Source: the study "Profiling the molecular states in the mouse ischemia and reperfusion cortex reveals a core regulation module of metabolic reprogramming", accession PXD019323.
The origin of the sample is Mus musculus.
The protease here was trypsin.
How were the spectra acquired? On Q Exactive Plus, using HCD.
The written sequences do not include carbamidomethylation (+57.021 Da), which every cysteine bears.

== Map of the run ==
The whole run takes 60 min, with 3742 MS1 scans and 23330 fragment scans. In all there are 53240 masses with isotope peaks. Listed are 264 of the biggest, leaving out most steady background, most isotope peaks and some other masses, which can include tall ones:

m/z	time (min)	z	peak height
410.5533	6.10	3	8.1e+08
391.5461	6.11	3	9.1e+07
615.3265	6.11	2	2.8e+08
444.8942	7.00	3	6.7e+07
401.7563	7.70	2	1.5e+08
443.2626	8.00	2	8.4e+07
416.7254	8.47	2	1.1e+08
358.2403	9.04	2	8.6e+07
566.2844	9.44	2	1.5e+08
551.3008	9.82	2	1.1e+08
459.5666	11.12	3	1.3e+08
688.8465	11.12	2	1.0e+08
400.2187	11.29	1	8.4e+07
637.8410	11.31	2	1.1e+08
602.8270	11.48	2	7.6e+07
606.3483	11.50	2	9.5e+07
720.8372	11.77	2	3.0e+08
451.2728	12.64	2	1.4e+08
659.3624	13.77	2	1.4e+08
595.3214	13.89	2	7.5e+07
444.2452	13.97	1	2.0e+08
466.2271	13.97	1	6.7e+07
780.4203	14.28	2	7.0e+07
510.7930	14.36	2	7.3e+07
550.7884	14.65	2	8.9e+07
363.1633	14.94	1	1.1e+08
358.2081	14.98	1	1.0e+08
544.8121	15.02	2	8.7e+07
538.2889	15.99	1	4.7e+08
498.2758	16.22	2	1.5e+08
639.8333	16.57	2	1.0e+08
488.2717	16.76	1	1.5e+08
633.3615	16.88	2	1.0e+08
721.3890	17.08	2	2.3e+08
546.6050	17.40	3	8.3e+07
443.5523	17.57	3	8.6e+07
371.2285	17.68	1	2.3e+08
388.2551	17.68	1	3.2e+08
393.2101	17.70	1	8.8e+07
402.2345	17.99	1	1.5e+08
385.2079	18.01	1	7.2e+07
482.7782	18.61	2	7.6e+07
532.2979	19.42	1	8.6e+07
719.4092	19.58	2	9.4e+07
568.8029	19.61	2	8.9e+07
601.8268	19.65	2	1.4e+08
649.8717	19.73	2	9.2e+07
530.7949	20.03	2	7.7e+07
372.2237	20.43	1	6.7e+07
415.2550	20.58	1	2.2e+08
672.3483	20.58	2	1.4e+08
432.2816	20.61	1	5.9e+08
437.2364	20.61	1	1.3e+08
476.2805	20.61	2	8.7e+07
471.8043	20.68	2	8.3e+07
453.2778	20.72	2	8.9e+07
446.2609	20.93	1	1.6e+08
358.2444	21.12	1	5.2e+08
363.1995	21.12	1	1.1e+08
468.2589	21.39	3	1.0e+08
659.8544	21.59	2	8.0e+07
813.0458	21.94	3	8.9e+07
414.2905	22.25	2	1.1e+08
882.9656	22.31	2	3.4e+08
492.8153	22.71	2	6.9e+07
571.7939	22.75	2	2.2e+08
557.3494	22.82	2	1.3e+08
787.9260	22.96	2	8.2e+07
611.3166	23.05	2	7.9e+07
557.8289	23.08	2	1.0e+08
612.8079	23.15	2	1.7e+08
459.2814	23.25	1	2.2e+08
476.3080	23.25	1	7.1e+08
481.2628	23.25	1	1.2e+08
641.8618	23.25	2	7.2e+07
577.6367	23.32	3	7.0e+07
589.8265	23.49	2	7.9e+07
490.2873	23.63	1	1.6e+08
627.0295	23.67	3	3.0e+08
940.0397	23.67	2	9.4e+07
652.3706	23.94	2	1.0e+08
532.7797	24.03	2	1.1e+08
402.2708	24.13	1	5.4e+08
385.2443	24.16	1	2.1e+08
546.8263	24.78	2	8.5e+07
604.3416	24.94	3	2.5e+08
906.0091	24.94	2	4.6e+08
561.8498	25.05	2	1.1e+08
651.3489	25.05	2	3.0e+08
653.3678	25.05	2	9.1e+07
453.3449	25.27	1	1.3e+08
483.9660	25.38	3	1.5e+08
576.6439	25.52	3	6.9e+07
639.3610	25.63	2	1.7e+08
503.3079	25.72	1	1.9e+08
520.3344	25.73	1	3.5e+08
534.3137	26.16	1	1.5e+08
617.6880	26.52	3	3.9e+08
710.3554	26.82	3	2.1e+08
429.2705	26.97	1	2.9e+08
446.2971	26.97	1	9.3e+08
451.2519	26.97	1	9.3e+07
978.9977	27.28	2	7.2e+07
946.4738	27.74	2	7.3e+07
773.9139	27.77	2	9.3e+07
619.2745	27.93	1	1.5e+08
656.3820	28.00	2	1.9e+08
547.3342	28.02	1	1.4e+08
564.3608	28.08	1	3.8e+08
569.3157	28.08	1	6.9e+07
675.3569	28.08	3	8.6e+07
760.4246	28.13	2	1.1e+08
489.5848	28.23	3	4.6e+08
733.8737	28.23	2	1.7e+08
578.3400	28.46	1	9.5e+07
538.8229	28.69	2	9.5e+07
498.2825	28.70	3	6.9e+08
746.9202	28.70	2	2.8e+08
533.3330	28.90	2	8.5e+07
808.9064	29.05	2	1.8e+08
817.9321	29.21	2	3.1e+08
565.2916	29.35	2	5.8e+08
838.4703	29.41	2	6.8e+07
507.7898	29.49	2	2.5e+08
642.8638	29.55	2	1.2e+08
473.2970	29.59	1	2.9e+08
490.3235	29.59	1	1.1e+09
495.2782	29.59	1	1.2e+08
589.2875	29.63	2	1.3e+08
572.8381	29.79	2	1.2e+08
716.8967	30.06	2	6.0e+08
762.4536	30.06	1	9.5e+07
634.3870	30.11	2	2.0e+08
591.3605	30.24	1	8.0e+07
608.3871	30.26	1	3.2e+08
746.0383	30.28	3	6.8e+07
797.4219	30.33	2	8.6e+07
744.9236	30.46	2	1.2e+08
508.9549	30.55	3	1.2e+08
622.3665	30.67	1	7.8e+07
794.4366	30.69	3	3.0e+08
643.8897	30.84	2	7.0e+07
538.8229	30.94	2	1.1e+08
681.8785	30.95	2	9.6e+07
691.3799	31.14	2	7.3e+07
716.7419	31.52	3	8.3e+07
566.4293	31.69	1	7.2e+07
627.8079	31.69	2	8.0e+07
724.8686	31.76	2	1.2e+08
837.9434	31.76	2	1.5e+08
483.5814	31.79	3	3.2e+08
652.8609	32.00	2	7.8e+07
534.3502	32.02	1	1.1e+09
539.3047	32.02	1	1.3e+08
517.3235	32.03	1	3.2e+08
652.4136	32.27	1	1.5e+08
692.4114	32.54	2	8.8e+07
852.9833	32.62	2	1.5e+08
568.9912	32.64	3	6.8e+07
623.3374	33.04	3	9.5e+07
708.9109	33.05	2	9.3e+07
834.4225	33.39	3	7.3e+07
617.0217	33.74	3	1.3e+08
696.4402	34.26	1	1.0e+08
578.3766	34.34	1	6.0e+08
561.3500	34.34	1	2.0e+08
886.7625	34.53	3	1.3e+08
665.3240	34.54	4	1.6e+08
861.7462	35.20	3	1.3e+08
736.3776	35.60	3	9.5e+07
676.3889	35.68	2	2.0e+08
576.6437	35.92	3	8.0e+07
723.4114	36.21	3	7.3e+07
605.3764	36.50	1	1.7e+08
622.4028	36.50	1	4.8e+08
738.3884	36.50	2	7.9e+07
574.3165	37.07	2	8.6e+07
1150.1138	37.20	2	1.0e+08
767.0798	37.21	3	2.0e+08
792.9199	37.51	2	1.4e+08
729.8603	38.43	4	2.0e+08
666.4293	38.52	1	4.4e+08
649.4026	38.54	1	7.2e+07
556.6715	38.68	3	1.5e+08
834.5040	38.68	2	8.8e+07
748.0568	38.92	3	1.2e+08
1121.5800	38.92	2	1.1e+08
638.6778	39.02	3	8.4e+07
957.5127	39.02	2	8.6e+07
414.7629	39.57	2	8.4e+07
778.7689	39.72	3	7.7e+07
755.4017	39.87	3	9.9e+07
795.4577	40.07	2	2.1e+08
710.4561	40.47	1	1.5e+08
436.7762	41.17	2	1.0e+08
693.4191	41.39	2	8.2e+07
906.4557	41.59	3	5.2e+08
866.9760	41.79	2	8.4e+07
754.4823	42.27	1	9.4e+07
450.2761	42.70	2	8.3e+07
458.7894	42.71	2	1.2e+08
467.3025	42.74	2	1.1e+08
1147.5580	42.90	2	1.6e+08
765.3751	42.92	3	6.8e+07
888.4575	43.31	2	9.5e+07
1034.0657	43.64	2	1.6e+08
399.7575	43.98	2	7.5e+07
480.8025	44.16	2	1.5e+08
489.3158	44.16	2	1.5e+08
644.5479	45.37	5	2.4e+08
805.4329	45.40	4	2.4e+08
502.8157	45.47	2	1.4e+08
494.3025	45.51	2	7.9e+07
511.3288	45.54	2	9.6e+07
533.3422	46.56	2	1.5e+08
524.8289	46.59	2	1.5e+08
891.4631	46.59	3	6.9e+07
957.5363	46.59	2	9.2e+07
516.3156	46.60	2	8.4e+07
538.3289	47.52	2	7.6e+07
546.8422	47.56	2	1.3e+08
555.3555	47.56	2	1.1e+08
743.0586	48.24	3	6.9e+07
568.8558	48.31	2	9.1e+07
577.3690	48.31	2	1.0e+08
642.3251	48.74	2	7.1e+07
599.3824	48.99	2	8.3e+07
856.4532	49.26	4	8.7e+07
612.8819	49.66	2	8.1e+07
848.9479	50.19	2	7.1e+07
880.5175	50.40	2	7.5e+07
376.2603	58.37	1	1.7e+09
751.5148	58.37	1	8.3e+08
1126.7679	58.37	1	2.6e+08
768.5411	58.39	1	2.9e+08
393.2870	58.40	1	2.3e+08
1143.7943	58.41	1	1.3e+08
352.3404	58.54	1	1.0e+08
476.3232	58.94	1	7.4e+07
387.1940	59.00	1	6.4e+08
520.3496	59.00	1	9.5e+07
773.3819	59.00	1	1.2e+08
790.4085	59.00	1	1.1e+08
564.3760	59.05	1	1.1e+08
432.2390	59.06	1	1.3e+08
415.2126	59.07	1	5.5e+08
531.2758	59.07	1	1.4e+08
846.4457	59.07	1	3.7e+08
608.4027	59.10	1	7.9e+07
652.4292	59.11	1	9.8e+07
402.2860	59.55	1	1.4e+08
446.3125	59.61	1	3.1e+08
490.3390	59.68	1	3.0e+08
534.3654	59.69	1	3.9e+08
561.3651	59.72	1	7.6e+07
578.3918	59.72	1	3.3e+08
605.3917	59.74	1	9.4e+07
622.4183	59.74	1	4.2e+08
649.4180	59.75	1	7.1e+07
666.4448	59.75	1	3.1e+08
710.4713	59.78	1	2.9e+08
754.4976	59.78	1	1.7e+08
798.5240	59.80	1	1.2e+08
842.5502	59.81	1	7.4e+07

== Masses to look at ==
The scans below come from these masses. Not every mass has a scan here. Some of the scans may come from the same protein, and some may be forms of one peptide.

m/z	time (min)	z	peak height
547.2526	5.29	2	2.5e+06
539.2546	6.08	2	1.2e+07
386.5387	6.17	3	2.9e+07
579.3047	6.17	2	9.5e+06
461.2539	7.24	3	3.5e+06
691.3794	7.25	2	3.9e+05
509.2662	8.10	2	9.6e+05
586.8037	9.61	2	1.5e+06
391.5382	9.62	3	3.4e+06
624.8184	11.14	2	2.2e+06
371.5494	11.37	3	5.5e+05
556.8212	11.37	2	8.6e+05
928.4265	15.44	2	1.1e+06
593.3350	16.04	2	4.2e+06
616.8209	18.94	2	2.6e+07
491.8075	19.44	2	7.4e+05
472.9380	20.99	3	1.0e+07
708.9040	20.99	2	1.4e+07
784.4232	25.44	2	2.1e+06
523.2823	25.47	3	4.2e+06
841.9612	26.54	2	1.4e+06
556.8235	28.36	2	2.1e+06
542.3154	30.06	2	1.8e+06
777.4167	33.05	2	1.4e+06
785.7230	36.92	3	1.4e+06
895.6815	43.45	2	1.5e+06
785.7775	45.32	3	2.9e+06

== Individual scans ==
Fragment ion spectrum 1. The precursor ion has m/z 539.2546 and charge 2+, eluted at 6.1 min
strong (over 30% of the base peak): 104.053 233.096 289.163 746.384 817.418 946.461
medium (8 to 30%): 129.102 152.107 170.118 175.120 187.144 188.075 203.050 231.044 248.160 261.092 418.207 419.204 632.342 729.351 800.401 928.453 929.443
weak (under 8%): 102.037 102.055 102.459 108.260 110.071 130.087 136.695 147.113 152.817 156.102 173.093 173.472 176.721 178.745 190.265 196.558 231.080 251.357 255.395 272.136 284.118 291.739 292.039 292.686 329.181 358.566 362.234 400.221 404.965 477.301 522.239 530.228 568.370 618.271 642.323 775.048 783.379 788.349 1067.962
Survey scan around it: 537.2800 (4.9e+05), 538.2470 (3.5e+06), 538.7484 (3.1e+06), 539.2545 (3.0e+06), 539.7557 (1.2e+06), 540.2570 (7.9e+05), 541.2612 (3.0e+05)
Top hit: MEANK(+86.04)ENR
Match confidence: highly likely, 90%
Labelled peaks:
| m/z | ion |
|---|---|
| 102.055 | imm(E) |
| 104.053 | imm(M) |
| 175.120 | y1 |
| 233.096 | a2 |
| 261.092 | b2 |
| 272.136 | y2-NH3 |
| 289.163 | y2 |
| 329.181 | internal-NK(+86.04) |
| 400.221 | internal-ANK(+86.04) |
| 418.207 | y3 |
| 632.342 | y4 |
| 729.351 | y5-NH3 |
| 746.384 | y5 |
| 800.401 | y6-NH3 |
| 817.418 | y6 |
| 928.453 | y7-H2O |
| 929.443 | y7-NH3 |
| 946.461 | y7 |

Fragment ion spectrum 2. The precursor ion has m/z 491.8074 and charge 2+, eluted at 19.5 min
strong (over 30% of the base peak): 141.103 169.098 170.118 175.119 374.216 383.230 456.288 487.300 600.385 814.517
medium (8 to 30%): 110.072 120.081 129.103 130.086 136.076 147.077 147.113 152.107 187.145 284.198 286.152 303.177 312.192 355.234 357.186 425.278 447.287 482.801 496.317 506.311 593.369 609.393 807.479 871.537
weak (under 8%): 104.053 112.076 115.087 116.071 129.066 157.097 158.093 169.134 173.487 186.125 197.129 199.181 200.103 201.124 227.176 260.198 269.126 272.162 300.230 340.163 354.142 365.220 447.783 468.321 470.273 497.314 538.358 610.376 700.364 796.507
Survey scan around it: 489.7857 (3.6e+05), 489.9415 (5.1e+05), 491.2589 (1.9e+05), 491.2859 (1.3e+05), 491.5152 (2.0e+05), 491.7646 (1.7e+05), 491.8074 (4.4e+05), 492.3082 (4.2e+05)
Top hit: K(+86.04)PALSPRK
Match confidence: highly likely, 90%
Labelled peaks:
| m/z | ion |
|---|---|
| 129.103 | y1-H2O |
| 130.086 | y1-NH3 |
| 147.113 | y1 |
| 187.145 | a1 |
| 272.162 | internal-ALS |
| 284.198 | a2 |
| 312.192 | b2 |
| 355.234 | a3 |
| 365.220 | b3-H2O |
| 383.230 | b3 |
| 468.321 | a4 |
| 470.273 | y4-NH3 |
| 482.801 | precursor-H2O++ |
| 487.300 | y4 |
| 496.317 | b4 |
| 600.385 | y5 |

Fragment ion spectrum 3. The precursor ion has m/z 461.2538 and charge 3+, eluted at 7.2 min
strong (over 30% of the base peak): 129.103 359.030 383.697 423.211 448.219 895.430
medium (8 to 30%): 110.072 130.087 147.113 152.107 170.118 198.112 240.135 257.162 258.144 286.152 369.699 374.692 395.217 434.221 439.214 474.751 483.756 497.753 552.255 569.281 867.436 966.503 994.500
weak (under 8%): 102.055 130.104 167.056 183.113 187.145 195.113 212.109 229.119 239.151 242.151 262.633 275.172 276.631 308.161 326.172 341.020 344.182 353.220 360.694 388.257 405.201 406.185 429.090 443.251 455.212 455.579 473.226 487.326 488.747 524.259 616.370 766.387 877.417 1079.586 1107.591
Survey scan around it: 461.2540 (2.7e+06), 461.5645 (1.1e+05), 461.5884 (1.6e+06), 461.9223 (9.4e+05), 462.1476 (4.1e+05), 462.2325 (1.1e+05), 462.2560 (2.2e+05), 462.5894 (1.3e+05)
Top hit: REHEK(+86.04)EVLQK
Match confidence: highly likely, 90%
Labelled peaks:
| m/z | ion |
|---|---|
| 102.055 | imm(E) |
| 110.072 | imm(H) |
| 129.103 | y1-H2O |
| 130.087 | y1-NH3 |
| 130.104 | y1-H2O isotope |
| 147.113 | y1 |
| 212.109 | b3++ |
| 229.119 | internal-EV |
| 242.151 | internal-LQ |
| 257.162 | y2-H2O |
| 258.144 | y2-NH3 |
| 275.172 | y2 |
| 276.631 | b4++ |
| 286.152 | b2 |
| 326.172 | internal-EK(+86.04)-H2O |
| 344.182 | internal-EK(+86.04) |
| 374.692 | b5-H2O++ |
| 383.697 | b5++ |
| 388.257 | y3 |
| 395.217 | a3 |
| 405.201 | b3-H2O |
| 406.185 | b3-NH3 |
| 423.211 | b3 |
| 439.214 | b6-H2O++ |
| 443.251 | internal-K(+86.04)EV |
| 448.219 | b6++ |
| 455.212 | internal-EK(+86.04)E-H2O |
| 455.579 | precursor-NH3+++ |
| 473.226 | internal-EK(+86.04)E |
| 487.326 | y4 |
| 488.747 | b7-H2O++ |
| 497.753 | b7++ |
| 524.259 | a4 |
| 552.255 | b4 |
| 616.370 | y5 |
| 766.387 | b5 |
| 867.436 | a6 |
| 877.417 | b6-H2O |
| 895.430 | b6 |
| 966.503 | a7 |
| 994.500 | b7 |
| 1079.586 | y8-NH3 |
| 1107.591 | b8 |

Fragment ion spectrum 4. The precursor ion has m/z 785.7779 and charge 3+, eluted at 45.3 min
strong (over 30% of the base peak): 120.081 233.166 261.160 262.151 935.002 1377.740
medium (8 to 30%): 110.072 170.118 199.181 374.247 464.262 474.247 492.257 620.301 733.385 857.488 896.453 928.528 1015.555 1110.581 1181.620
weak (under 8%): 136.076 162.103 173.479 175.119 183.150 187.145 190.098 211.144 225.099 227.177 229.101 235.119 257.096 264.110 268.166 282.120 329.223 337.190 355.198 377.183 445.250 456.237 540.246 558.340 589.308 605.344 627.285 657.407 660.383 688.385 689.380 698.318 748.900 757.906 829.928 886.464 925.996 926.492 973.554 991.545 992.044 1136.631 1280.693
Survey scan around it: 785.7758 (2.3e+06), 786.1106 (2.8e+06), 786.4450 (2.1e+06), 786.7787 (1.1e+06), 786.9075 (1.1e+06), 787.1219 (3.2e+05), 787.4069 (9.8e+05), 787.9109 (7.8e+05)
Top hit: FLIIPLGSHPVAK(+86.04)YLGSVDSR
Match confidence: highly likely, 90%
Labelled peaks:
| m/z | ion |
|---|---|
| 110.072 | imm(H) |
| 120.081 | imm(F) |
| 136.076 | imm(Y) |
| 175.119 | y1 |
| 183.150 | internal-IP-CO |
| 199.181 | internal-LI-CO |
| 211.144 | internal-IP |
| 225.099 | internal-SH |
| 227.177 | internal-LI |
| 233.166 | a2 |
| 235.119 | internal-HP |
| 261.160 | b2 |
| 262.151 | y2 |
| 264.110 | internal-GSH-H2O |
| 268.166 | internal-PLG |
| 282.120 | internal-GSH |
| 355.198 | internal-PLGS |
| 374.247 | b3 |
| 377.183 | y3 |
| 492.257 | internal-PLGSH |
| 589.308 | internal-PLGSHP |
| 620.301 | y6 |
| 689.380 | y12++ |
| 733.385 | y7 |
| 748.900 | y13-H2O++ |
| 757.906 | y13++ |
| 829.928 | y15++ |
| 886.464 | y16++ |
| 896.453 | y8 |
| 925.996 | y17-H2O++ |
| 926.492 | y17-NH3++ |
| 935.002 | y17++ |
| 991.545 | y18++ |
| 992.044 | y18++ isotope |
| 1110.581 | y9 |
| 1181.620 | y10 |
| 1280.693 | y11 |
| 1377.740 | y12 |

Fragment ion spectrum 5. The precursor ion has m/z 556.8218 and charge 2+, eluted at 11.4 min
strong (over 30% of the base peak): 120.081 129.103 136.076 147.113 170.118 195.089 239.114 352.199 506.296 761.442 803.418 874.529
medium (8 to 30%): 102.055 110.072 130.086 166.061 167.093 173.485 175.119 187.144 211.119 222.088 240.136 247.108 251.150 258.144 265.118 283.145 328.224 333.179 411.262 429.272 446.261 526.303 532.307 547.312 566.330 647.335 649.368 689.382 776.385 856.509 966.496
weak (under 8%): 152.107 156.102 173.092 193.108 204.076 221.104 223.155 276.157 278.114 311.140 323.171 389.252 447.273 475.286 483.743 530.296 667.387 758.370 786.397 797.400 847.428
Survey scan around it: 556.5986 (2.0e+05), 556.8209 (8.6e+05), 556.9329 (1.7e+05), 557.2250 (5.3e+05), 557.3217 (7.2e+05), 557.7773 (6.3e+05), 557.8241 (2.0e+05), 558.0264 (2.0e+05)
Top hit: THLK(+86.04)TLGEK
Match confidence: highly likely, 90%
Labelled peaks:
| m/z | ion |
|---|---|
| 102.055 | imm(E) |
| 110.072 | imm(H) |
| 129.103 | y1-H2O |
| 130.086 | y1-NH3 |
| 147.113 | y1 |
| 211.119 | a2 |
| 221.104 | b2-H2O |
| 223.155 | internal-HL-CO |
| 239.114 | b2 |
| 251.150 | internal-HL |
| 258.144 | y2-H2O |
| 276.157 | y2 |
| 328.224 | internal-LK(+86.04) |
| 333.179 | y3 |
| 352.199 | b3 |
| 411.262 | internal-LK(+86.04)T-H2O |
| 429.272 | internal-LK(+86.04)T |
| 446.261 | y4 |
| 506.296 | y8++ |
| 547.312 | y5 |
| 566.330 | b4 |
| 649.368 | b5-H2O |
| 667.387 | b5 |
| 761.442 | y6 |
| 856.509 | y7-H2O |
| 874.529 | y7 |

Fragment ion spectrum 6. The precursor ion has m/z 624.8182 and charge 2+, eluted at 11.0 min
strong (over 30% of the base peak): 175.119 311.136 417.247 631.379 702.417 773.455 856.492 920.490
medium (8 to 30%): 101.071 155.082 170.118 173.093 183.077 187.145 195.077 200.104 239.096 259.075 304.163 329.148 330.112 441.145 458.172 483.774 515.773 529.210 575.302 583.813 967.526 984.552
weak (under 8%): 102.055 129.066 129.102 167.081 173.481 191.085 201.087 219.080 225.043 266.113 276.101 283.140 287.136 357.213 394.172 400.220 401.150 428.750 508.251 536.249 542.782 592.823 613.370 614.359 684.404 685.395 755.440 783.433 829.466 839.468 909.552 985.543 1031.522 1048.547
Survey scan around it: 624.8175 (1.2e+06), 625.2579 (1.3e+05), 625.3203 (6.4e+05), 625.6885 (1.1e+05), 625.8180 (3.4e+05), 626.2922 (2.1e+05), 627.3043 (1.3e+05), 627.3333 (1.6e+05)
Top hit: EAQM(+15.99)AAK(+86.04)LER
Match confidence: highly likely, 90%
Labelled peaks:
| m/z | ion |
|---|---|
| 101.071 | imm(Q) |
| 102.055 | a1 |
| 173.093 | a2 |
| 175.119 | y1 |
| 183.077 | b2-H2O |
| 191.085 | internal-M(+15.99)A-CO |
| 200.104 | internal-AQ |
| 201.087 | b2 |
| 219.080 | internal-M(+15.99)A |
| 276.101 | internal-QM(+15.99) |
| 287.136 | y2-NH3 |
| 304.163 | y2 |
| 311.136 | b3-H2O |
| 329.148 | b3 |
| 357.213 | internal-AAK(+86.04) |
| 400.220 | y3-NH3 |
| 417.247 | y3 |
| 458.172 | b4-H2O |
| 515.773 | y8-H2O++ |
| 529.210 | b5-H2O |
| 592.823 | precursor-CH4SO++ |
| 613.370 | y4-H2O |
| 614.359 | y4-NH3 |
| 631.379 | y4 |
| 684.404 | y5-H2O |
| 685.395 | y5-NH3 |
| 702.417 | y5 |
| 755.440 | y6-H2O |
| 773.455 | y6 |
| 856.492 | y7-CH4SO |
| 920.490 | y7 |
| 984.552 | y8-CH4SO |
| 1031.522 | y8-NH3 |
| 1048.547 | y8 |

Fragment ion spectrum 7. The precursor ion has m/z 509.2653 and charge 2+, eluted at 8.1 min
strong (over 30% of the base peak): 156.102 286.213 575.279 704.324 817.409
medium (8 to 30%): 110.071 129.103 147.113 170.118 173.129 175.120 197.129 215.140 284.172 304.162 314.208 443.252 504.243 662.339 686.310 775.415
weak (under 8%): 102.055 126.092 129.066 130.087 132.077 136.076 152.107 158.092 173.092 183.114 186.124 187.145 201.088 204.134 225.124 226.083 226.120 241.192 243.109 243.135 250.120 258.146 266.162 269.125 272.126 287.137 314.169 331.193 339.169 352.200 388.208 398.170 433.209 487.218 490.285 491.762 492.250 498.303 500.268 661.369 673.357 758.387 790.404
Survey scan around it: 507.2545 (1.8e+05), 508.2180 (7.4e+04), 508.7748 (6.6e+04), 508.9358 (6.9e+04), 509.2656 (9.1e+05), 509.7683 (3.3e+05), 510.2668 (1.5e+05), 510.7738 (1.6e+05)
Top hit: K(+72.02)LEAAEER
Match confidence: highly likely, 90%
Labelled peaks:
| m/z | ion |
|---|---|
| 102.055 | imm(E) |
| 158.092 | y1-NH3 |
| 173.092 | internal-EA-CO |
| 173.129 | a1 |
| 175.120 | y1 |
| 201.088 | internal-EA |
| 215.140 | internal-LE-CO |
| 225.124 | internal-LE-H2O |
| 243.135 | internal-LE |
| 272.126 | internal-EAA |
| 286.213 | a2 |
| 287.137 | y2-NH3 |
| 304.162 | y2 |
| 314.208 | b2 |
| 433.209 | y3 |
| 443.252 | b3 |
| 487.218 | y4-NH3 |
| 504.243 | y4 |
| 575.279 | y5 |
| 686.310 | y6-H2O |
| 704.324 | y6 |
| 817.409 | y7 |

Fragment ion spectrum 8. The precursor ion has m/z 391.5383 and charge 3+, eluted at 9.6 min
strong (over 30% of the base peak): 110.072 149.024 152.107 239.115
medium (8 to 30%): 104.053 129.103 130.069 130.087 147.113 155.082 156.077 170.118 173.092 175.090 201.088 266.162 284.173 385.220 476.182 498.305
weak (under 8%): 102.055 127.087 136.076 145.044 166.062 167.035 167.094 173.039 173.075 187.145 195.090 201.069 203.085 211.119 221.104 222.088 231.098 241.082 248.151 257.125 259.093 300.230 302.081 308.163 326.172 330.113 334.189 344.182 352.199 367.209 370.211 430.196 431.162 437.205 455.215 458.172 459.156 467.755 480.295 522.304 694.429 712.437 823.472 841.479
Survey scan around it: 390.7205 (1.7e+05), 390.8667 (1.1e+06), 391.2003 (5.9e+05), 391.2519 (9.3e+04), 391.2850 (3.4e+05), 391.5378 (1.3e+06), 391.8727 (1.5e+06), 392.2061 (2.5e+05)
Top hit: MAEEK(+86.04)LTHK
Match confidence: highly likely, 90%
Labelled peaks:
| m/z | ion |
|---|---|
| 102.055 | imm(E) |
| 104.053 | imm(M) |
| 110.072 | imm(H) |
| 129.103 | y1-H2O |
| 130.087 | y1-NH3 |
| 147.113 | y1 |
| 175.090 | a2 |
| 203.085 | b2 |
| 266.162 | y2-H2O |
| 284.173 | y2 |
| 334.189 | internal-LTH-H2O |
| 352.199 | internal-LTH |
| 367.209 | y3-H2O |
| 385.220 | y3 |
| 480.295 | y4-H2O |
| 498.305 | y4 |
| 694.429 | y5-H2O |
| 712.437 | y5 |
| 823.472 | y6-H2O |
| 841.479 | y6 |

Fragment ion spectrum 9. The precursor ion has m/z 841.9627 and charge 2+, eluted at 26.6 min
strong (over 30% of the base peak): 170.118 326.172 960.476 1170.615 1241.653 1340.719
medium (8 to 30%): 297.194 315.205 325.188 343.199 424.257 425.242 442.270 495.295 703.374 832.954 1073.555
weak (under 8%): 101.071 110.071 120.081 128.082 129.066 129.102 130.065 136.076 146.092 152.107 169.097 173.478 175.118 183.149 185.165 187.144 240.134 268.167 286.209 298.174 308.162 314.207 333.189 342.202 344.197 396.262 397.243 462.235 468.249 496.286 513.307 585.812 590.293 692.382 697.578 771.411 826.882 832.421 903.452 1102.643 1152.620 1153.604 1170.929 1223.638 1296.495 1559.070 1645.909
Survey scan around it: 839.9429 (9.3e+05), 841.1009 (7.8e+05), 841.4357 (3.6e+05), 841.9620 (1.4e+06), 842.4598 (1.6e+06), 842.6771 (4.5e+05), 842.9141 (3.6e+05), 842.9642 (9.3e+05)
Top hit: QK(+86.04)VAPLGAELQESAR
Match confidence: highly likely, 90%
Labelled peaks:
| m/z | ion |
|---|---|
| 101.071 | a1 |
| 129.066 | internal-GA |
| 169.097 | internal-AP |
| 175.118 | y1 |
| 268.167 | internal-VAP |
| 314.207 | internal-K(+86.04)V |
| 315.205 | a2 |
| 325.188 | b2-H2O |
| 326.172 | b2-NH3 |
| 333.189 | y3 |
| 343.199 | b2 |
| 424.257 | b3-H2O |
| 425.242 | b3-NH3 |
| 442.270 | b3 |
| 462.235 | y4 |
| 468.249 | internal-PLGAE |
| 495.295 | b4-H2O |
| 496.286 | b4-NH3 |
| 513.307 | b4 |
| 585.812 | y11++ |
| 590.293 | y5 |
| 703.374 | y6 |
| 832.421 | y7 |
| 832.954 | precursor-H2O++ |
| 903.452 | y8 |
| 960.476 | y9 |
| 1073.555 | y10 |
| 1152.620 | y11-H2O |
| 1153.604 | y11-NH3 |
| 1170.615 | y11 |
| 1223.638 | y12-H2O |
| 1241.653 | y12 |
| 1340.719 | y13 |

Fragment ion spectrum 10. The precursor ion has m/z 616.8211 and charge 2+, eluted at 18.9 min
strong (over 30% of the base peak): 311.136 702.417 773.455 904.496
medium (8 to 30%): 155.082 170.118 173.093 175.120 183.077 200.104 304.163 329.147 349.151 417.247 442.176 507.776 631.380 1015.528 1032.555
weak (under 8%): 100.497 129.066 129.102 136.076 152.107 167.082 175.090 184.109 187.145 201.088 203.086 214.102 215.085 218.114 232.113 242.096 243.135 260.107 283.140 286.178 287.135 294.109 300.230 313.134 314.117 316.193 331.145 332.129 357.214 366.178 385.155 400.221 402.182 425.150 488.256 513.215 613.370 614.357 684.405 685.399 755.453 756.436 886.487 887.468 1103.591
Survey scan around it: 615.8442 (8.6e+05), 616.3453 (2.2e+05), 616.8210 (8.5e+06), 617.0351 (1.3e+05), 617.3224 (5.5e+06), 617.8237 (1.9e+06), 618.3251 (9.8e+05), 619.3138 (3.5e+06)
Relative to scan 6, the neutral mass is about 15.99 Da lighter. Shared peaks include scan 6's b2, b3, y1, y2, y3, y4, y5 and y6. Moved by the same mass: scan 6's y7 to 904.496, y8 to 1032.555.
Top hit: EAQMAAK(+86.04)LER
Match confidence: highly likely, 90%
Labelled peaks:
| m/z | ion |
|---|---|
| 173.093 | a2 |
| 175.090 | internal-MA-CO |
| 175.120 | y1 |
| 183.077 | b2-H2O |
| 200.104 | internal-AQ |
| 201.088 | b2 |
| 203.086 | internal-MA |
| 232.113 | internal-QM-CO |
| 243.135 | internal-LE |
| 260.107 | internal-QM |
| 286.178 | internal-AK(+86.04) |
| 287.135 | y2-NH3 |
| 304.163 | y2 |
| 311.136 | b3-H2O |
| 329.147 | b3 |
| 331.145 | internal-AQM |
| 357.214 | internal-AAK(+86.04) |
| 400.221 | y3-NH3 |
| 402.182 | internal-AQMA |
| 417.247 | y3 |
| 442.176 | b4-H2O |
| 488.256 | internal-MAAK(+86.04) |
| 507.776 | y8-H2O++ |
| 513.215 | b5-H2O |
| 613.370 | y4-H2O |
| 614.357 | y4-NH3 |
| 631.380 | y4 |
| 684.405 | y5-H2O |
| 702.417 | y5 |
| 773.455 | y6 |
| 886.487 | y7-H2O |
| 887.468 | y7-NH3 |
| 904.496 | y7 |
| 1015.528 | y8-NH3 |
| 1032.555 | y8 |
| 1103.591 | y9 |

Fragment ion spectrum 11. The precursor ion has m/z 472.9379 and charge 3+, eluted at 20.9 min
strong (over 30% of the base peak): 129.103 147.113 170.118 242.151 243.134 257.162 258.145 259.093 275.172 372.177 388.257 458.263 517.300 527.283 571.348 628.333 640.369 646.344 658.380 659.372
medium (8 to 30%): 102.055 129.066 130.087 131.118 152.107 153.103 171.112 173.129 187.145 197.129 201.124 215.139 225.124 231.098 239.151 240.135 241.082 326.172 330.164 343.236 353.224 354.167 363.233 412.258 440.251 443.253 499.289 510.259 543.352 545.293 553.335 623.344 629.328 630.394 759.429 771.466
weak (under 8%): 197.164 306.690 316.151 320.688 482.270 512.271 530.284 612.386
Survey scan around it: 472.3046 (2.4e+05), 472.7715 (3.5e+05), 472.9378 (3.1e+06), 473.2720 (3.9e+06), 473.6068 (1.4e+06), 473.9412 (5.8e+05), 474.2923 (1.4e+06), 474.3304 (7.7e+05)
Top hit: K(+86.04)KDLSLEEIQK
Match confidence: more likely than not, 75%
Runners-up: KK(+86.04)DLSLEEIQK (less likely, 15%)
Labelled peaks for the first candidate:
| m/z | ion |
|---|---|
| 102.055 | imm(E) |
| 129.103 | y1-H2O |
| 130.087 | y1-NH3 |
| 147.113 | y1 |
| 173.129 | internal-LS-CO |
| 187.145 | a1 |
| 201.124 | internal-LS |
| 215.139 | internal-LE-CO |
| 225.124 | internal-LE-H2O |
| 231.098 | internal-EE-CO |
| 241.082 | internal-EE-H2O |
| 242.151 | internal-IQ |
| 243.134 | internal-LE |
| 257.162 | y2-H2O |
| 258.145 | y2-NH3 |
| 259.093 | internal-EE |
| 275.172 | y2 |
| 316.151 | internal-DLS |
| 320.688 | b5-H2O++ |
| 343.236 | b2 |
| 354.167 | internal-LEE-H2O |
| 372.177 | internal-LEE |
| 388.257 | y3 |
| 440.251 | b3-H2O |
| 443.253 | internal-LSLE |
| 458.263 | b3 |
| 499.289 | y4-H2O |
| 517.300 | y4 |
| 543.352 | a4 |
| 553.335 | b4-H2O |
| 571.348 | b4 |
| 628.333 | y5-H2O |
| 640.369 | b5-H2O |
| 646.344 | y5 |
| 658.380 | b5 |
| 759.429 | y6 |
| 771.466 | b6 |

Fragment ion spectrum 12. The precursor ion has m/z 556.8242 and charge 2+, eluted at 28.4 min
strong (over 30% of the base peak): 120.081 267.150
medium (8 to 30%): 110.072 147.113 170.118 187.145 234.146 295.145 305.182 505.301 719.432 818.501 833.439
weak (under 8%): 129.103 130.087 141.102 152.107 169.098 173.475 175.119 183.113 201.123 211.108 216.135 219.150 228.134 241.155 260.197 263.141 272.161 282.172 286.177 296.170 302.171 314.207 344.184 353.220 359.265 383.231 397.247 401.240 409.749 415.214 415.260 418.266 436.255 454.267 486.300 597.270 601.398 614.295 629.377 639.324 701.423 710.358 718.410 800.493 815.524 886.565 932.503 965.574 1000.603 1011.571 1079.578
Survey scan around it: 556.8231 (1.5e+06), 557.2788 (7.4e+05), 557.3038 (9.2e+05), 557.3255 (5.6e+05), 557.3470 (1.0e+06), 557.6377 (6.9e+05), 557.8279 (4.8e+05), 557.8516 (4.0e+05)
Top hit: FFVK(+86.04)SLASK
Match confidence: highly likely, 90%
Labelled peaks:
| m/z | ion |
|---|---|
| 120.081 | imm(F) |
| 129.103 | y1-H2O |
| 130.087 | y1-NH3 |
| 147.113 | y1 |
| 201.123 | y4-NH3++ |
| 216.135 | y2-H2O |
| 234.146 | y2 |
| 267.150 | a2 |
| 272.161 | internal-SLA |
| 295.145 | b2 |
| 302.171 | internal-K(+86.04)S |
| 305.182 | y3 |
| 314.207 | internal-VK(+86.04) |
| 397.247 | internal-K(+86.04)SL-H2O |
| 401.240 | y4-NH3 |
| 409.749 | y7++ |
| 415.260 | internal-K(+86.04)SL |
| 418.266 | y4 |
| 505.301 | y5 |
| 701.423 | y6-H2O |
| 719.432 | y6 |
| 800.493 | y7-H2O |
| 818.501 | y7 |
| 965.574 | y8 |

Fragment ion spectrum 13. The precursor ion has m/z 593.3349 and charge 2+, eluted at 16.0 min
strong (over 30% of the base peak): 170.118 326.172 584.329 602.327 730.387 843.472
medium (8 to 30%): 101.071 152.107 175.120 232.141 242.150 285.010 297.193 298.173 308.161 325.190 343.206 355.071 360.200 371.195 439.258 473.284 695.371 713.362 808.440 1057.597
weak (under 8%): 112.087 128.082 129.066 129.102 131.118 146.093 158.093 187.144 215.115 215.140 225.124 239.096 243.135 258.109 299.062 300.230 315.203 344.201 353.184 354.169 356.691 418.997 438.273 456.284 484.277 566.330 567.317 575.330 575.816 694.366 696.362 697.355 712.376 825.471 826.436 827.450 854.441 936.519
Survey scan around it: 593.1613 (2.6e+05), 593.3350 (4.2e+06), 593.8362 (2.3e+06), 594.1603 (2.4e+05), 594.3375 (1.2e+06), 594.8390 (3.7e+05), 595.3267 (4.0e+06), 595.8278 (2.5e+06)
Top hit: QK(+86.04)LQELQGR
Match confidence: highly likely, 90%
Labelled peaks:
| m/z | ion |
|---|---|
| 101.071 | a1 |
| 112.087 | imm(R-NH3) |
| 158.093 | y1-NH3 |
| 175.120 | y1 |
| 215.115 | y2-NH3 |
| 215.140 | internal-EL-CO |
| 225.124 | internal-EL-H2O |
| 232.141 | y2 |
| 242.150 | internal-LQ |
| 243.135 | internal-EL |
| 258.109 | internal-QE |
| 315.203 | a2 |
| 325.190 | b2-H2O |
| 326.172 | b2-NH3 |
| 353.184 | internal-LQE-H2O |
| 356.691 | y6-H2O++ |
| 360.200 | y3 |
| 371.195 | internal-LQE |
| 438.273 | b3-H2O |
| 439.258 | b3-NH3 |
| 456.284 | b3 |
| 473.284 | y4 |
| 484.277 | internal-LQEL |
| 566.330 | b4-H2O |
| 567.317 | b4-NH3 |
| 602.327 | y5 |
| 695.371 | b5-H2O |
| 696.362 | b5-NH3 |
| 712.376 | y6-H2O |
| 713.362 | y6-NH3 |
| 730.387 | y6 |
| 826.436 | y7-NH3 |
| 843.472 | y7 |
| 936.519 | b7-H2O |
| 1057.597 | y8 |

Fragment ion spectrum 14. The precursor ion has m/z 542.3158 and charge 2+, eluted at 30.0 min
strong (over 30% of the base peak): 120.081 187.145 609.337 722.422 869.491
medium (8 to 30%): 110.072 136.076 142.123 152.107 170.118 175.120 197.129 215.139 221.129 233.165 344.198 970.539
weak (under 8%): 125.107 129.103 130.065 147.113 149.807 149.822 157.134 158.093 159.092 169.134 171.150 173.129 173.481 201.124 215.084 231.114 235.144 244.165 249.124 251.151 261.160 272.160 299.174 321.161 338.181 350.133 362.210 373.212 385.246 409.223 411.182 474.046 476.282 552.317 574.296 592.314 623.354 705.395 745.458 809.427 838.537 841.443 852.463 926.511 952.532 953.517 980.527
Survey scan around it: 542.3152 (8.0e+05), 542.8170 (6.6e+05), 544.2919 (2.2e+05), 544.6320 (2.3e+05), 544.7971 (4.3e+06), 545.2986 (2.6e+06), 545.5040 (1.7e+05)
Top hit: LTFLGK(+86.04)YR
Match confidence: highly likely, 90%
Labelled peaks:
| m/z | ion |
|---|---|
| 120.081 | imm(F) |
| 136.076 | imm(Y) |
| 158.093 | y1-NH3 |
| 175.120 | y1 |
| 187.145 | a2 |
| 197.129 | b2-H2O |
| 215.139 | b2 |
| 221.129 | internal-TF-CO |
| 231.114 | internal-TF-H2O |
| 233.165 | internal-FL-CO |
| 244.165 | internal-GK(+86.04)-CO |
| 249.124 | internal-TF |
| 261.160 | internal-FL |
| 272.160 | internal-GK(+86.04) |
| 338.181 | y2 |
| 344.198 | b3-H2O |
| 362.210 | b3 |
| 385.246 | internal-LGK(+86.04) |
| 552.317 | y3 |
| 592.314 | y4-NH3 |
| 609.337 | y4 |
| 705.395 | y5-NH3 |
| 722.422 | y5 |
| 852.463 | y6-NH3 |
| 869.491 | y6 |
| 952.532 | y7-H2O |
| 953.517 | y7-NH3 |
| 970.539 | y7 |

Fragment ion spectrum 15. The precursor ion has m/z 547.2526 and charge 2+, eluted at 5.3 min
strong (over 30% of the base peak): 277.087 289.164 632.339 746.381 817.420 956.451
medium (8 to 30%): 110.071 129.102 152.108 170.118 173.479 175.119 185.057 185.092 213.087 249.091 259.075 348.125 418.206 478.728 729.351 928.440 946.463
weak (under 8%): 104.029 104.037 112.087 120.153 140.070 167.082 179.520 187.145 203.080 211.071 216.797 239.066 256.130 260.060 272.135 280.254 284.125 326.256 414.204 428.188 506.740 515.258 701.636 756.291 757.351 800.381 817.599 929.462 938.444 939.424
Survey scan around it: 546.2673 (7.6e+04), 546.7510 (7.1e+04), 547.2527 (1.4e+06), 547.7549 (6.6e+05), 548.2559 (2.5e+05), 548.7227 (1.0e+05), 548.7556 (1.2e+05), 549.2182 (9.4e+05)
Relative to scan 1, this peptide measures about 16.00 Da heavier. The peaks in common include scan 1's y1, y2, y3, y4, y5, y6 and y7. Moved by the same mass: scan 1's b2 to 277.087.
Top hit: M(+15.99)EANK(+86.04)ENR
Match confidence: highly likely, 90%
Labelled peaks:
| m/z | ion |
|---|---|
| 112.087 | imm(R-NH3) |
| 175.119 | y1 |
| 213.087 | b2-CH4SO |
| 249.091 | a2 |
| 259.075 | b2-H2O |
| 272.135 | y2-NH3 |
| 277.087 | b2 |
| 284.125 | b3-CH4SO |
| 289.164 | y2 |
| 348.125 | b3 |
| 418.206 | y3 |
| 632.339 | y4 |
| 729.351 | y5-NH3 |
| 746.381 | y5 |
| 817.420 | y6 |
| 946.463 | y7 |

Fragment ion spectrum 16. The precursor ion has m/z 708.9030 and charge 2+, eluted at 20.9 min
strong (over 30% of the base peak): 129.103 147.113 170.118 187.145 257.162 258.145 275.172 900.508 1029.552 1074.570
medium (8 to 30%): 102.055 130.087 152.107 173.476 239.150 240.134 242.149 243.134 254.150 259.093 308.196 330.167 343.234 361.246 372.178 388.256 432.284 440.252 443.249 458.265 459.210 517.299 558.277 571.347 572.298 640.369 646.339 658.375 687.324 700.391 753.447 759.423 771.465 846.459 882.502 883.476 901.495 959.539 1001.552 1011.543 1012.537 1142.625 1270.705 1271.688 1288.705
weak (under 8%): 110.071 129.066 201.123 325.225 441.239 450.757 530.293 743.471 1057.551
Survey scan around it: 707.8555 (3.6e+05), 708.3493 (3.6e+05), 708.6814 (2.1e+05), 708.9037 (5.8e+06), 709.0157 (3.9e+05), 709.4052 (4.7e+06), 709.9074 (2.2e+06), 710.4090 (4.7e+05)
Top hit: KK(+86.04)DLSLEEIQK
Match confidence: highly likely, 90%
Labelled peaks:
| m/z | ion |
|---|---|
| 102.055 | imm(E) |
| 129.103 | y1-H2O |
| 130.087 | y1-NH3 |
| 147.113 | y1 |
| 201.123 | internal-LS |
| 242.149 | internal-IQ |
| 243.134 | internal-LE |
| 257.162 | y2-H2O |
| 258.145 | y2-NH3 |
| 259.093 | internal-EE |
| 275.172 | y2 |
| 325.225 | b2-H2O |
| 330.167 | internal-K(+86.04)D |
| 343.234 | b2 |
| 372.178 | internal-LEE |
| 388.256 | y3 |
| 440.252 | b3-H2O |
| 441.239 | b3-NH3 |
| 443.249 | internal-K(+86.04)DL |
| 450.757 | b7++ |
| 458.265 | b3 |
| 459.210 | internal-SLEE |
| 517.299 | y4 |
| 571.347 | b4 |
| 640.369 | b5-H2O |
| 646.339 | y5 |
| 658.375 | b5 |
| 700.391 | precursor-NH3++ |
| 743.471 | a6 |
| 753.447 | b6-H2O |
| 759.423 | y6 |
| 771.465 | b6 |
| 846.459 | y7 |
| 882.502 | b7-H2O |
| 883.476 | b7-NH3 |
| 900.508 | b7 |
| 959.539 | y8 |
| 1001.552 | a8 |
| 1011.543 | b8-H2O |
| 1012.537 | b8-NH3 |
| 1029.552 | b8 |
| 1057.551 | y9-NH3 |
| 1074.570 | y9 |
| 1142.625 | b9 |
| 1270.705 | b10 |
| 1271.688 | y10-NH3 |
| 1288.705 | y10 |

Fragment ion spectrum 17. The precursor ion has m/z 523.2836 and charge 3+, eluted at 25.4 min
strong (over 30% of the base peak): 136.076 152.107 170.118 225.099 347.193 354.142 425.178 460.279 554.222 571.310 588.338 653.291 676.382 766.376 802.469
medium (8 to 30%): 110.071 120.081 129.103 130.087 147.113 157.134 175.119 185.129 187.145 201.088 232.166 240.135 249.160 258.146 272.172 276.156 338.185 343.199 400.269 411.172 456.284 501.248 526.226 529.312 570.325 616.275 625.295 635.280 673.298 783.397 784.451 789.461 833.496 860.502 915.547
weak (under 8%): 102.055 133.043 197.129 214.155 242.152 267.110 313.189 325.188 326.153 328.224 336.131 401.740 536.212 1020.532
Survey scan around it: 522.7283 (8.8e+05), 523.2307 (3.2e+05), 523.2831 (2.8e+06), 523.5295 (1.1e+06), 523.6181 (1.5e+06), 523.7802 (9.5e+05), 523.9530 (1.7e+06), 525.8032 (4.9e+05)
Top hit: SHEAEVLK(+86.04)QLAEK
Match confidence: highly likely, 90%
Labelled peaks:
| m/z | ion |
|---|---|
| 102.055 | imm(E) |
| 110.071 | imm(H) |
| 129.103 | y1-H2O |
| 130.087 | y1-NH3 |
| 147.113 | y1 |
| 157.134 | internal-LA-CO |
| 185.129 | internal-LA |
| 201.088 | internal-EA |
| 214.155 | internal-QL-CO |
| 225.099 | b2 |
| 242.152 | internal-QL |
| 258.146 | y2-H2O |
| 267.110 | internal-HE |
| 276.156 | y2 |
| 313.189 | internal-QLA |
| 328.224 | internal-LK(+86.04) |
| 336.131 | b3-H2O |
| 343.199 | internal-K(+86.04)Q |
| 347.193 | y3 |
| 354.142 | b3 |
| 401.740 | y6++ |
| 425.178 | b4 |
| 456.284 | internal-LK(+86.04)Q |
| 460.279 | y4 |
| 526.226 | a5 |
| 536.212 | b5-H2O |
| 554.222 | b5 |
| 570.325 | y5-H2O |
| 571.310 | y5-NH3 |
| 588.338 | y5 |
| 625.295 | a6 |
| 635.280 | b6-H2O |
| 653.291 | b6 |
| 766.376 | b7 |
| 802.469 | y6 |
| 915.547 | y7 |

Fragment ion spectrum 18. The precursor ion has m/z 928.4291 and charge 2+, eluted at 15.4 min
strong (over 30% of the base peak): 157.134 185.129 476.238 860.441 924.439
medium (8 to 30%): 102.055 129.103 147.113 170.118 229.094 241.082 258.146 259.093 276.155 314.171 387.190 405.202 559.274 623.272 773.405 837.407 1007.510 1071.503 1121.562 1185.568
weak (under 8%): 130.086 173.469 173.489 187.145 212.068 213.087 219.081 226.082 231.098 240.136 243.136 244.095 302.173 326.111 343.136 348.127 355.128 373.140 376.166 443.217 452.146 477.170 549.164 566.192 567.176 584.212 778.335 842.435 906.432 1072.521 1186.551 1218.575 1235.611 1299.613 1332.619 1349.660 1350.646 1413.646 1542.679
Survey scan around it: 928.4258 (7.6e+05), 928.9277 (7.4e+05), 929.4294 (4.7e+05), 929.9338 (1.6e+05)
Top hit: AIEENNNFSK(+86.04)M(+15.99)AEEK
Match confidence: more likely than not, 75%
Runners-up: ALEENNNFSK(+86.04)M(+15.99)AEEK (less likely, 15%)
Labelled peaks for the first candidate:
| m/z | ion |
|---|---|
| 102.055 | imm(E) |
| 129.103 | y1-H2O |
| 130.086 | y1-NH3 |
| 147.113 | y1 |
| 157.134 | a2 |
| 185.129 | b2 |
| 219.081 | internal-M(+15.99)A |
| 226.082 | internal-EN-H2O |
| 229.094 | internal-NN |
| 231.098 | internal-EE-CO |
| 241.082 | internal-EE-H2O |
| 243.136 | internal-IE |
| 244.095 | internal-EN |
| 258.146 | y2-H2O |
| 259.093 | internal-EE |
| 276.155 | y2 |
| 302.173 | internal-SK(+86.04) |
| 314.171 | b3 |
| 343.136 | internal-NNN |
| 348.127 | internal-M(+15.99)AE |
| 355.128 | internal-EEN-H2O |
| 373.140 | internal-EEN |
| 376.166 | internal-NNF |
| 387.190 | y3-H2O |
| 405.202 | y3 |
| 443.217 | b4 |
| 476.238 | y4 |
| 477.170 | internal-M(+15.99)AEE |
| 559.274 | y5-CH4SO |
| 623.272 | y5 |
| 773.405 | y6-CH4SO |
| 837.407 | y6 |
| 860.441 | y7-CH4SO |
| 906.432 | y7-H2O |
| 924.439 | y7 |
| 1007.510 | y8-CH4SO |
| 1071.503 | y8 |
| 1185.568 | y9 |
| 1299.613 | y10 |
| 1413.646 | y11 |
| 1542.679 | y12 |

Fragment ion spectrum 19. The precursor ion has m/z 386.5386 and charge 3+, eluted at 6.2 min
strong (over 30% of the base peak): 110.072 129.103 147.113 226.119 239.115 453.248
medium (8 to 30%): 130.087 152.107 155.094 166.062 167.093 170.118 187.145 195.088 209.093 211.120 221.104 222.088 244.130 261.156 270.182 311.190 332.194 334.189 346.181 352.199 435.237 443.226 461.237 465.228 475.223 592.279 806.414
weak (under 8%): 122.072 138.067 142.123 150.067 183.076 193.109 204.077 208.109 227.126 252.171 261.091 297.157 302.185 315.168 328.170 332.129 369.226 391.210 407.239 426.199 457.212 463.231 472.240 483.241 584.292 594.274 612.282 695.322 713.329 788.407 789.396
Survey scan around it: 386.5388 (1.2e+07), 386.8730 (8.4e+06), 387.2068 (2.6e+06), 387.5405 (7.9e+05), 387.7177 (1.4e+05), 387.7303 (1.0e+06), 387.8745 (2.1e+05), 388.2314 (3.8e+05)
Top hit: LTHK(+86.04)MEANK
Match confidence: highly likely, 90%
Labelled peaks:
| m/z | ion |
|---|---|
| 110.072 | imm(H) |
| 129.103 | y1-H2O |
| 130.087 | y1-NH3 |
| 147.113 | y1 |
| 187.145 | a2 |
| 244.130 | y2-NH3 |
| 261.156 | y2 |
| 315.168 | y3-NH3 |
| 332.129 | internal-MEA |
| 332.194 | y3 |
| 334.189 | b3-H2O |
| 352.199 | b3 |
| 435.237 | internal-THK(+86.04)-H2O |
| 443.226 | y4-H2O |
| 453.248 | internal-THK(+86.04) |
| 457.212 | internal-K(+86.04)ME-H2O |
| 461.237 | y4 |
| 463.231 | y7-H2O++ |
| 472.240 | y7++ |
| 475.223 | internal-K(+86.04)ME |
| 483.241 | internal-HK(+86.04)M |
| 584.292 | internal-THK(+86.04)M |
| 592.279 | y5 |
| 612.282 | internal-HK(+86.04)ME |
| 788.407 | y6-H2O |
| 806.414 | y6 |

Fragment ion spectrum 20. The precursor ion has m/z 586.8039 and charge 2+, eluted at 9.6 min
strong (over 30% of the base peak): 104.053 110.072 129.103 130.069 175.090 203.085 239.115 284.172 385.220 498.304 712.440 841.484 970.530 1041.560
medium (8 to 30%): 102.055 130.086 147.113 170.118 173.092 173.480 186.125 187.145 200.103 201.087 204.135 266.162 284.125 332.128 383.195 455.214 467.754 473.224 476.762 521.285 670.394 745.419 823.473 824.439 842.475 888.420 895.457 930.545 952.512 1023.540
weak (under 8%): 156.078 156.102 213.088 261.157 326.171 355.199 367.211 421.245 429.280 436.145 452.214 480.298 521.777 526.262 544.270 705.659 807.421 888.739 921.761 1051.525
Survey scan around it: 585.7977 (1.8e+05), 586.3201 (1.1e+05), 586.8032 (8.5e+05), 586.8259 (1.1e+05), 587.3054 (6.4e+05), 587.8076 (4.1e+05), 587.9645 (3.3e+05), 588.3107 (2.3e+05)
Same neutral mass as scan 8, at another charge and at about the same time. The peaks in common include scan 8's b2, y1, y2, y3, y4, y5 and y6.
Top hit: MAEEK(+86.04)LTHK
Match confidence: highly likely, 90%
Labelled peaks:
| m/z | ion |
|---|---|
| 102.055 | imm(E) |
| 104.053 | imm(M) |
| 110.072 | imm(H) |
| 129.103 | y1-H2O |
| 130.086 | y1-NH3 |
| 147.113 | y1 |
| 173.092 | internal-AE-CO |
| 175.090 | a2 |
| 201.087 | internal-AE |
| 203.085 | b2 |
| 239.115 | internal-TH |
| 266.162 | y2-H2O |
| 284.172 | y2 |
| 332.128 | b3 |
| 367.211 | y3-H2O |
| 385.220 | y3 |
| 421.245 | y6++ |
| 455.214 | internal-EEK(+86.04)-H2O |
| 473.224 | internal-EEK(+86.04) |
| 476.762 | y7-H2O++ |
| 480.298 | y4-H2O |
| 498.304 | y4 |
| 521.285 | y8++ |
| 712.440 | y5 |
| 823.473 | y6-H2O |
| 841.484 | y6 |
| 952.512 | y7-H2O |
| 970.530 | y7 |
| 1023.540 | y8-H2O |
| 1041.560 | y8 |

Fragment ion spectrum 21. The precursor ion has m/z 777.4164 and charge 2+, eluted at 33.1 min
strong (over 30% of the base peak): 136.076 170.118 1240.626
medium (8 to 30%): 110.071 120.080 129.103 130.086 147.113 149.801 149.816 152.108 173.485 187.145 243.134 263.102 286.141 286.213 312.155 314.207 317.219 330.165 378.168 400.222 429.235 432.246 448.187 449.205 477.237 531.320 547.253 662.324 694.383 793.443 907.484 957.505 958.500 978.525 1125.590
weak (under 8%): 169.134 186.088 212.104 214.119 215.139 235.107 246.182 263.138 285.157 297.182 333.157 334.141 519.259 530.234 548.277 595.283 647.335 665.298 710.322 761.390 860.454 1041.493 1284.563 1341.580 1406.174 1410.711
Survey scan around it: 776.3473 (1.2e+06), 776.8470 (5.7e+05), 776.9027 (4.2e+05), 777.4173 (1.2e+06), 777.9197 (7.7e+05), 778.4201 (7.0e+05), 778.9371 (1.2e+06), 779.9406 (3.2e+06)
Top hit: VK(+86.04)DFANVYVDAVK
Match confidence: highly likely, 90%
Labelled peaks:
| m/z | ion |
|---|---|
| 120.080 | imm(F) |
| 129.103 | y1-H2O |
| 130.086 | y1-NH3 |
| 136.076 | imm(Y) |
| 147.113 | y1 |
| 186.088 | internal-AN |
| 214.119 | internal-NV |
| 235.107 | internal-DF-CO |
| 246.182 | y2 |
| 263.102 | internal-DF |
| 263.138 | internal-VY |
| 285.157 | internal-ANV |
| 286.141 | internal-VDA |
| 286.213 | a2 |
| 297.182 | b2-NH3 |
| 314.207 | b2 |
| 317.219 | y3 |
| 330.165 | internal-K(+86.04)D |
| 333.157 | internal-FAN |
| 334.141 | internal-DFA |
| 378.168 | internal-YVD |
| 429.235 | b3 |
| 432.246 | y4 |
| 449.205 | internal-YVDA |
| 477.237 | internal-K(+86.04)DF |
| 531.320 | y5 |
| 647.335 | b5 |
| 694.383 | y6 |
| 761.390 | b6 |
| 793.443 | y7 |
| 860.454 | b7 |
| 907.484 | y8 |
| 978.525 | y9 |
| 1125.590 | y10 |
| 1240.626 | y11 |

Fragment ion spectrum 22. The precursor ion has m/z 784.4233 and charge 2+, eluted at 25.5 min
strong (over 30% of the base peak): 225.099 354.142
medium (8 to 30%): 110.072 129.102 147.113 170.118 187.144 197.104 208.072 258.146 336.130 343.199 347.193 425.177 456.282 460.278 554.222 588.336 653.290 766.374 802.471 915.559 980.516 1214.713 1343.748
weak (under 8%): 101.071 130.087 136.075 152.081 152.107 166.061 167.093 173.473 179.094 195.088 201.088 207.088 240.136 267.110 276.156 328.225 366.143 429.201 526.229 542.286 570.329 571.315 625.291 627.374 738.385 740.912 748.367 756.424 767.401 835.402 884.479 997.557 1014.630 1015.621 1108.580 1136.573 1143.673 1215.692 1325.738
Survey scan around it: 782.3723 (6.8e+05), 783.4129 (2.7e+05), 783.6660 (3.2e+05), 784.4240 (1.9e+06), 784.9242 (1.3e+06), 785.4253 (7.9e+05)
The same neutral mass as scan 17, in a different charge state and at about the same time. Recurring here: scan 17's b7, y1, y2, y3, y4, y5, y6 and y7.
Top hit: SHEAEVLK(+86.04)QLAEK
Match confidence: highly likely, 90%
Labelled peaks:
| m/z | ion |
|---|---|
| 101.071 | imm(Q) |
| 110.072 | imm(H) |
| 129.102 | y1-H2O |
| 130.087 | y1-NH3 |
| 147.113 | y1 |
| 197.104 | a2 |
| 201.088 | internal-EA |
| 207.088 | b2-H2O |
| 225.099 | b2 |
| 258.146 | y2-H2O |
| 267.110 | internal-HE |
| 276.156 | y2 |
| 328.225 | internal-LK(+86.04) |
| 336.130 | b3-H2O |
| 343.199 | internal-K(+86.04)Q |
| 347.193 | y3 |
| 354.142 | b3 |
| 425.177 | b4 |
| 429.201 | internal-EAEV |
| 456.282 | internal-LK(+86.04)Q |
| 460.278 | y4 |
| 526.229 | a5 |
| 554.222 | b5 |
| 570.329 | y5-H2O |
| 571.315 | y5-NH3 |
| 588.336 | y5 |
| 653.290 | b6 |
| 738.385 | a7 |
| 740.912 | y12++ |
| 748.367 | b7-H2O |
| 766.374 | b7 |
| 802.471 | y6 |
| 915.559 | y7 |
| 980.516 | b8 |
| 1014.630 | y8 |
| 1108.580 | b9 |
| 1143.673 | y9 |
| 1214.713 | y10 |
| 1325.738 | y11-H2O |
| 1343.748 | y11 |

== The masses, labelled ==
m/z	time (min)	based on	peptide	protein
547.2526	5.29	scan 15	M(+15.99)EANK(+86.04)ENR	Stmn1
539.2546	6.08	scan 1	MEANK(+86.04)ENR	Stmn1
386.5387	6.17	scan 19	LTHK(+86.04)MEANK	Stmn1
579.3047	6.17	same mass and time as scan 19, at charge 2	LTHK(+86.04)MEANK	Stmn1
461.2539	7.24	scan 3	REHEK(+86.04)EVLQK	Stmn1
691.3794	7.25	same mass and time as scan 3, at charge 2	REHEK(+86.04)EVLQK	Stmn1
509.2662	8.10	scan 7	K(+72.02)LEAAEER	Stmn1 (or a close relative)
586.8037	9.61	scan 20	MAEEK(+86.04)LTHK	Stmn1
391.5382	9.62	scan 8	MAEEK(+86.04)LTHK	Stmn1
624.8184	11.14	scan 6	EAQM(+15.99)AAK(+86.04)LER	Stmn1
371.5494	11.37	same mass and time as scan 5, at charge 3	THLK(+86.04)TLGEK	Apoa1
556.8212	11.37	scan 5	THLK(+86.04)TLGEK	Apoa1
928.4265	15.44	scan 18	AIEENNNFSK(+86.04)M(+15.99)AEEK (I or L uncertain)	Stmn1 (or a close relative)
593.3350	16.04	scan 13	QK(+86.04)LQELQGR	Apoa1
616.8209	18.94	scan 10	EAQMAAK(+86.04)LER	Stmn1
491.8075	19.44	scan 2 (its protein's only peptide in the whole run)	K(+86.04)PALSPRK	Cracd (rests on one peptide)
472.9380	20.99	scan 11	K(+86.04)KDLSLEEIQK (site uncertain)	Stmn1 (or a close relative)
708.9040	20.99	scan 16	KK(+86.04)DLSLEEIQK	Stmn1 (or a close relative)
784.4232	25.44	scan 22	SHEAEVLK(+86.04)QLAEK	Stmn1
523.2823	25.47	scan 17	SHEAEVLK(+86.04)QLAEK	Stmn1
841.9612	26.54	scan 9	QK(+86.04)VAPLGAELQESAR	Apoa1
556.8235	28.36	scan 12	FFVK(+86.04)SLASK	Pacs1
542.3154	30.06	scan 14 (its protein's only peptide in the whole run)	LTFLGK(+86.04)YR	Nup85 (rests on one peptide)
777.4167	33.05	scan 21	VK(+86.04)DFANVYVDAVK	Apoa1
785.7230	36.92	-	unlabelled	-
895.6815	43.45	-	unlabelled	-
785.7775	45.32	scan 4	FLIIPLGSHPVAK(+86.04)YLGSVDSR	Pacs1

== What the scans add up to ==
- Scans 1, 3, 6, 7, 8, 10, 11, 15, 16, 17, 18, 19, 20 and 22: 9 peptides of Stathmin (Stmn1, P54227). These scans cover residues 42-60 and 63-122 of its 149 residues. 3 of the peptides could also come from a close relative.
- Scans 4 and 12: 2 peptides of Phosphofurin acidic cluster sorting protein 1 (Pacs1, Q8K212). These scans cover residues 639-647 and 657-677 of its 961 residues.
- Scans 5, 9, 13 and 21: 4 peptides of Apolipoprotein A-I (Apoa1, Q00623). These scans cover residues 34-46, 140-163 and 219-227 of its 264 residues.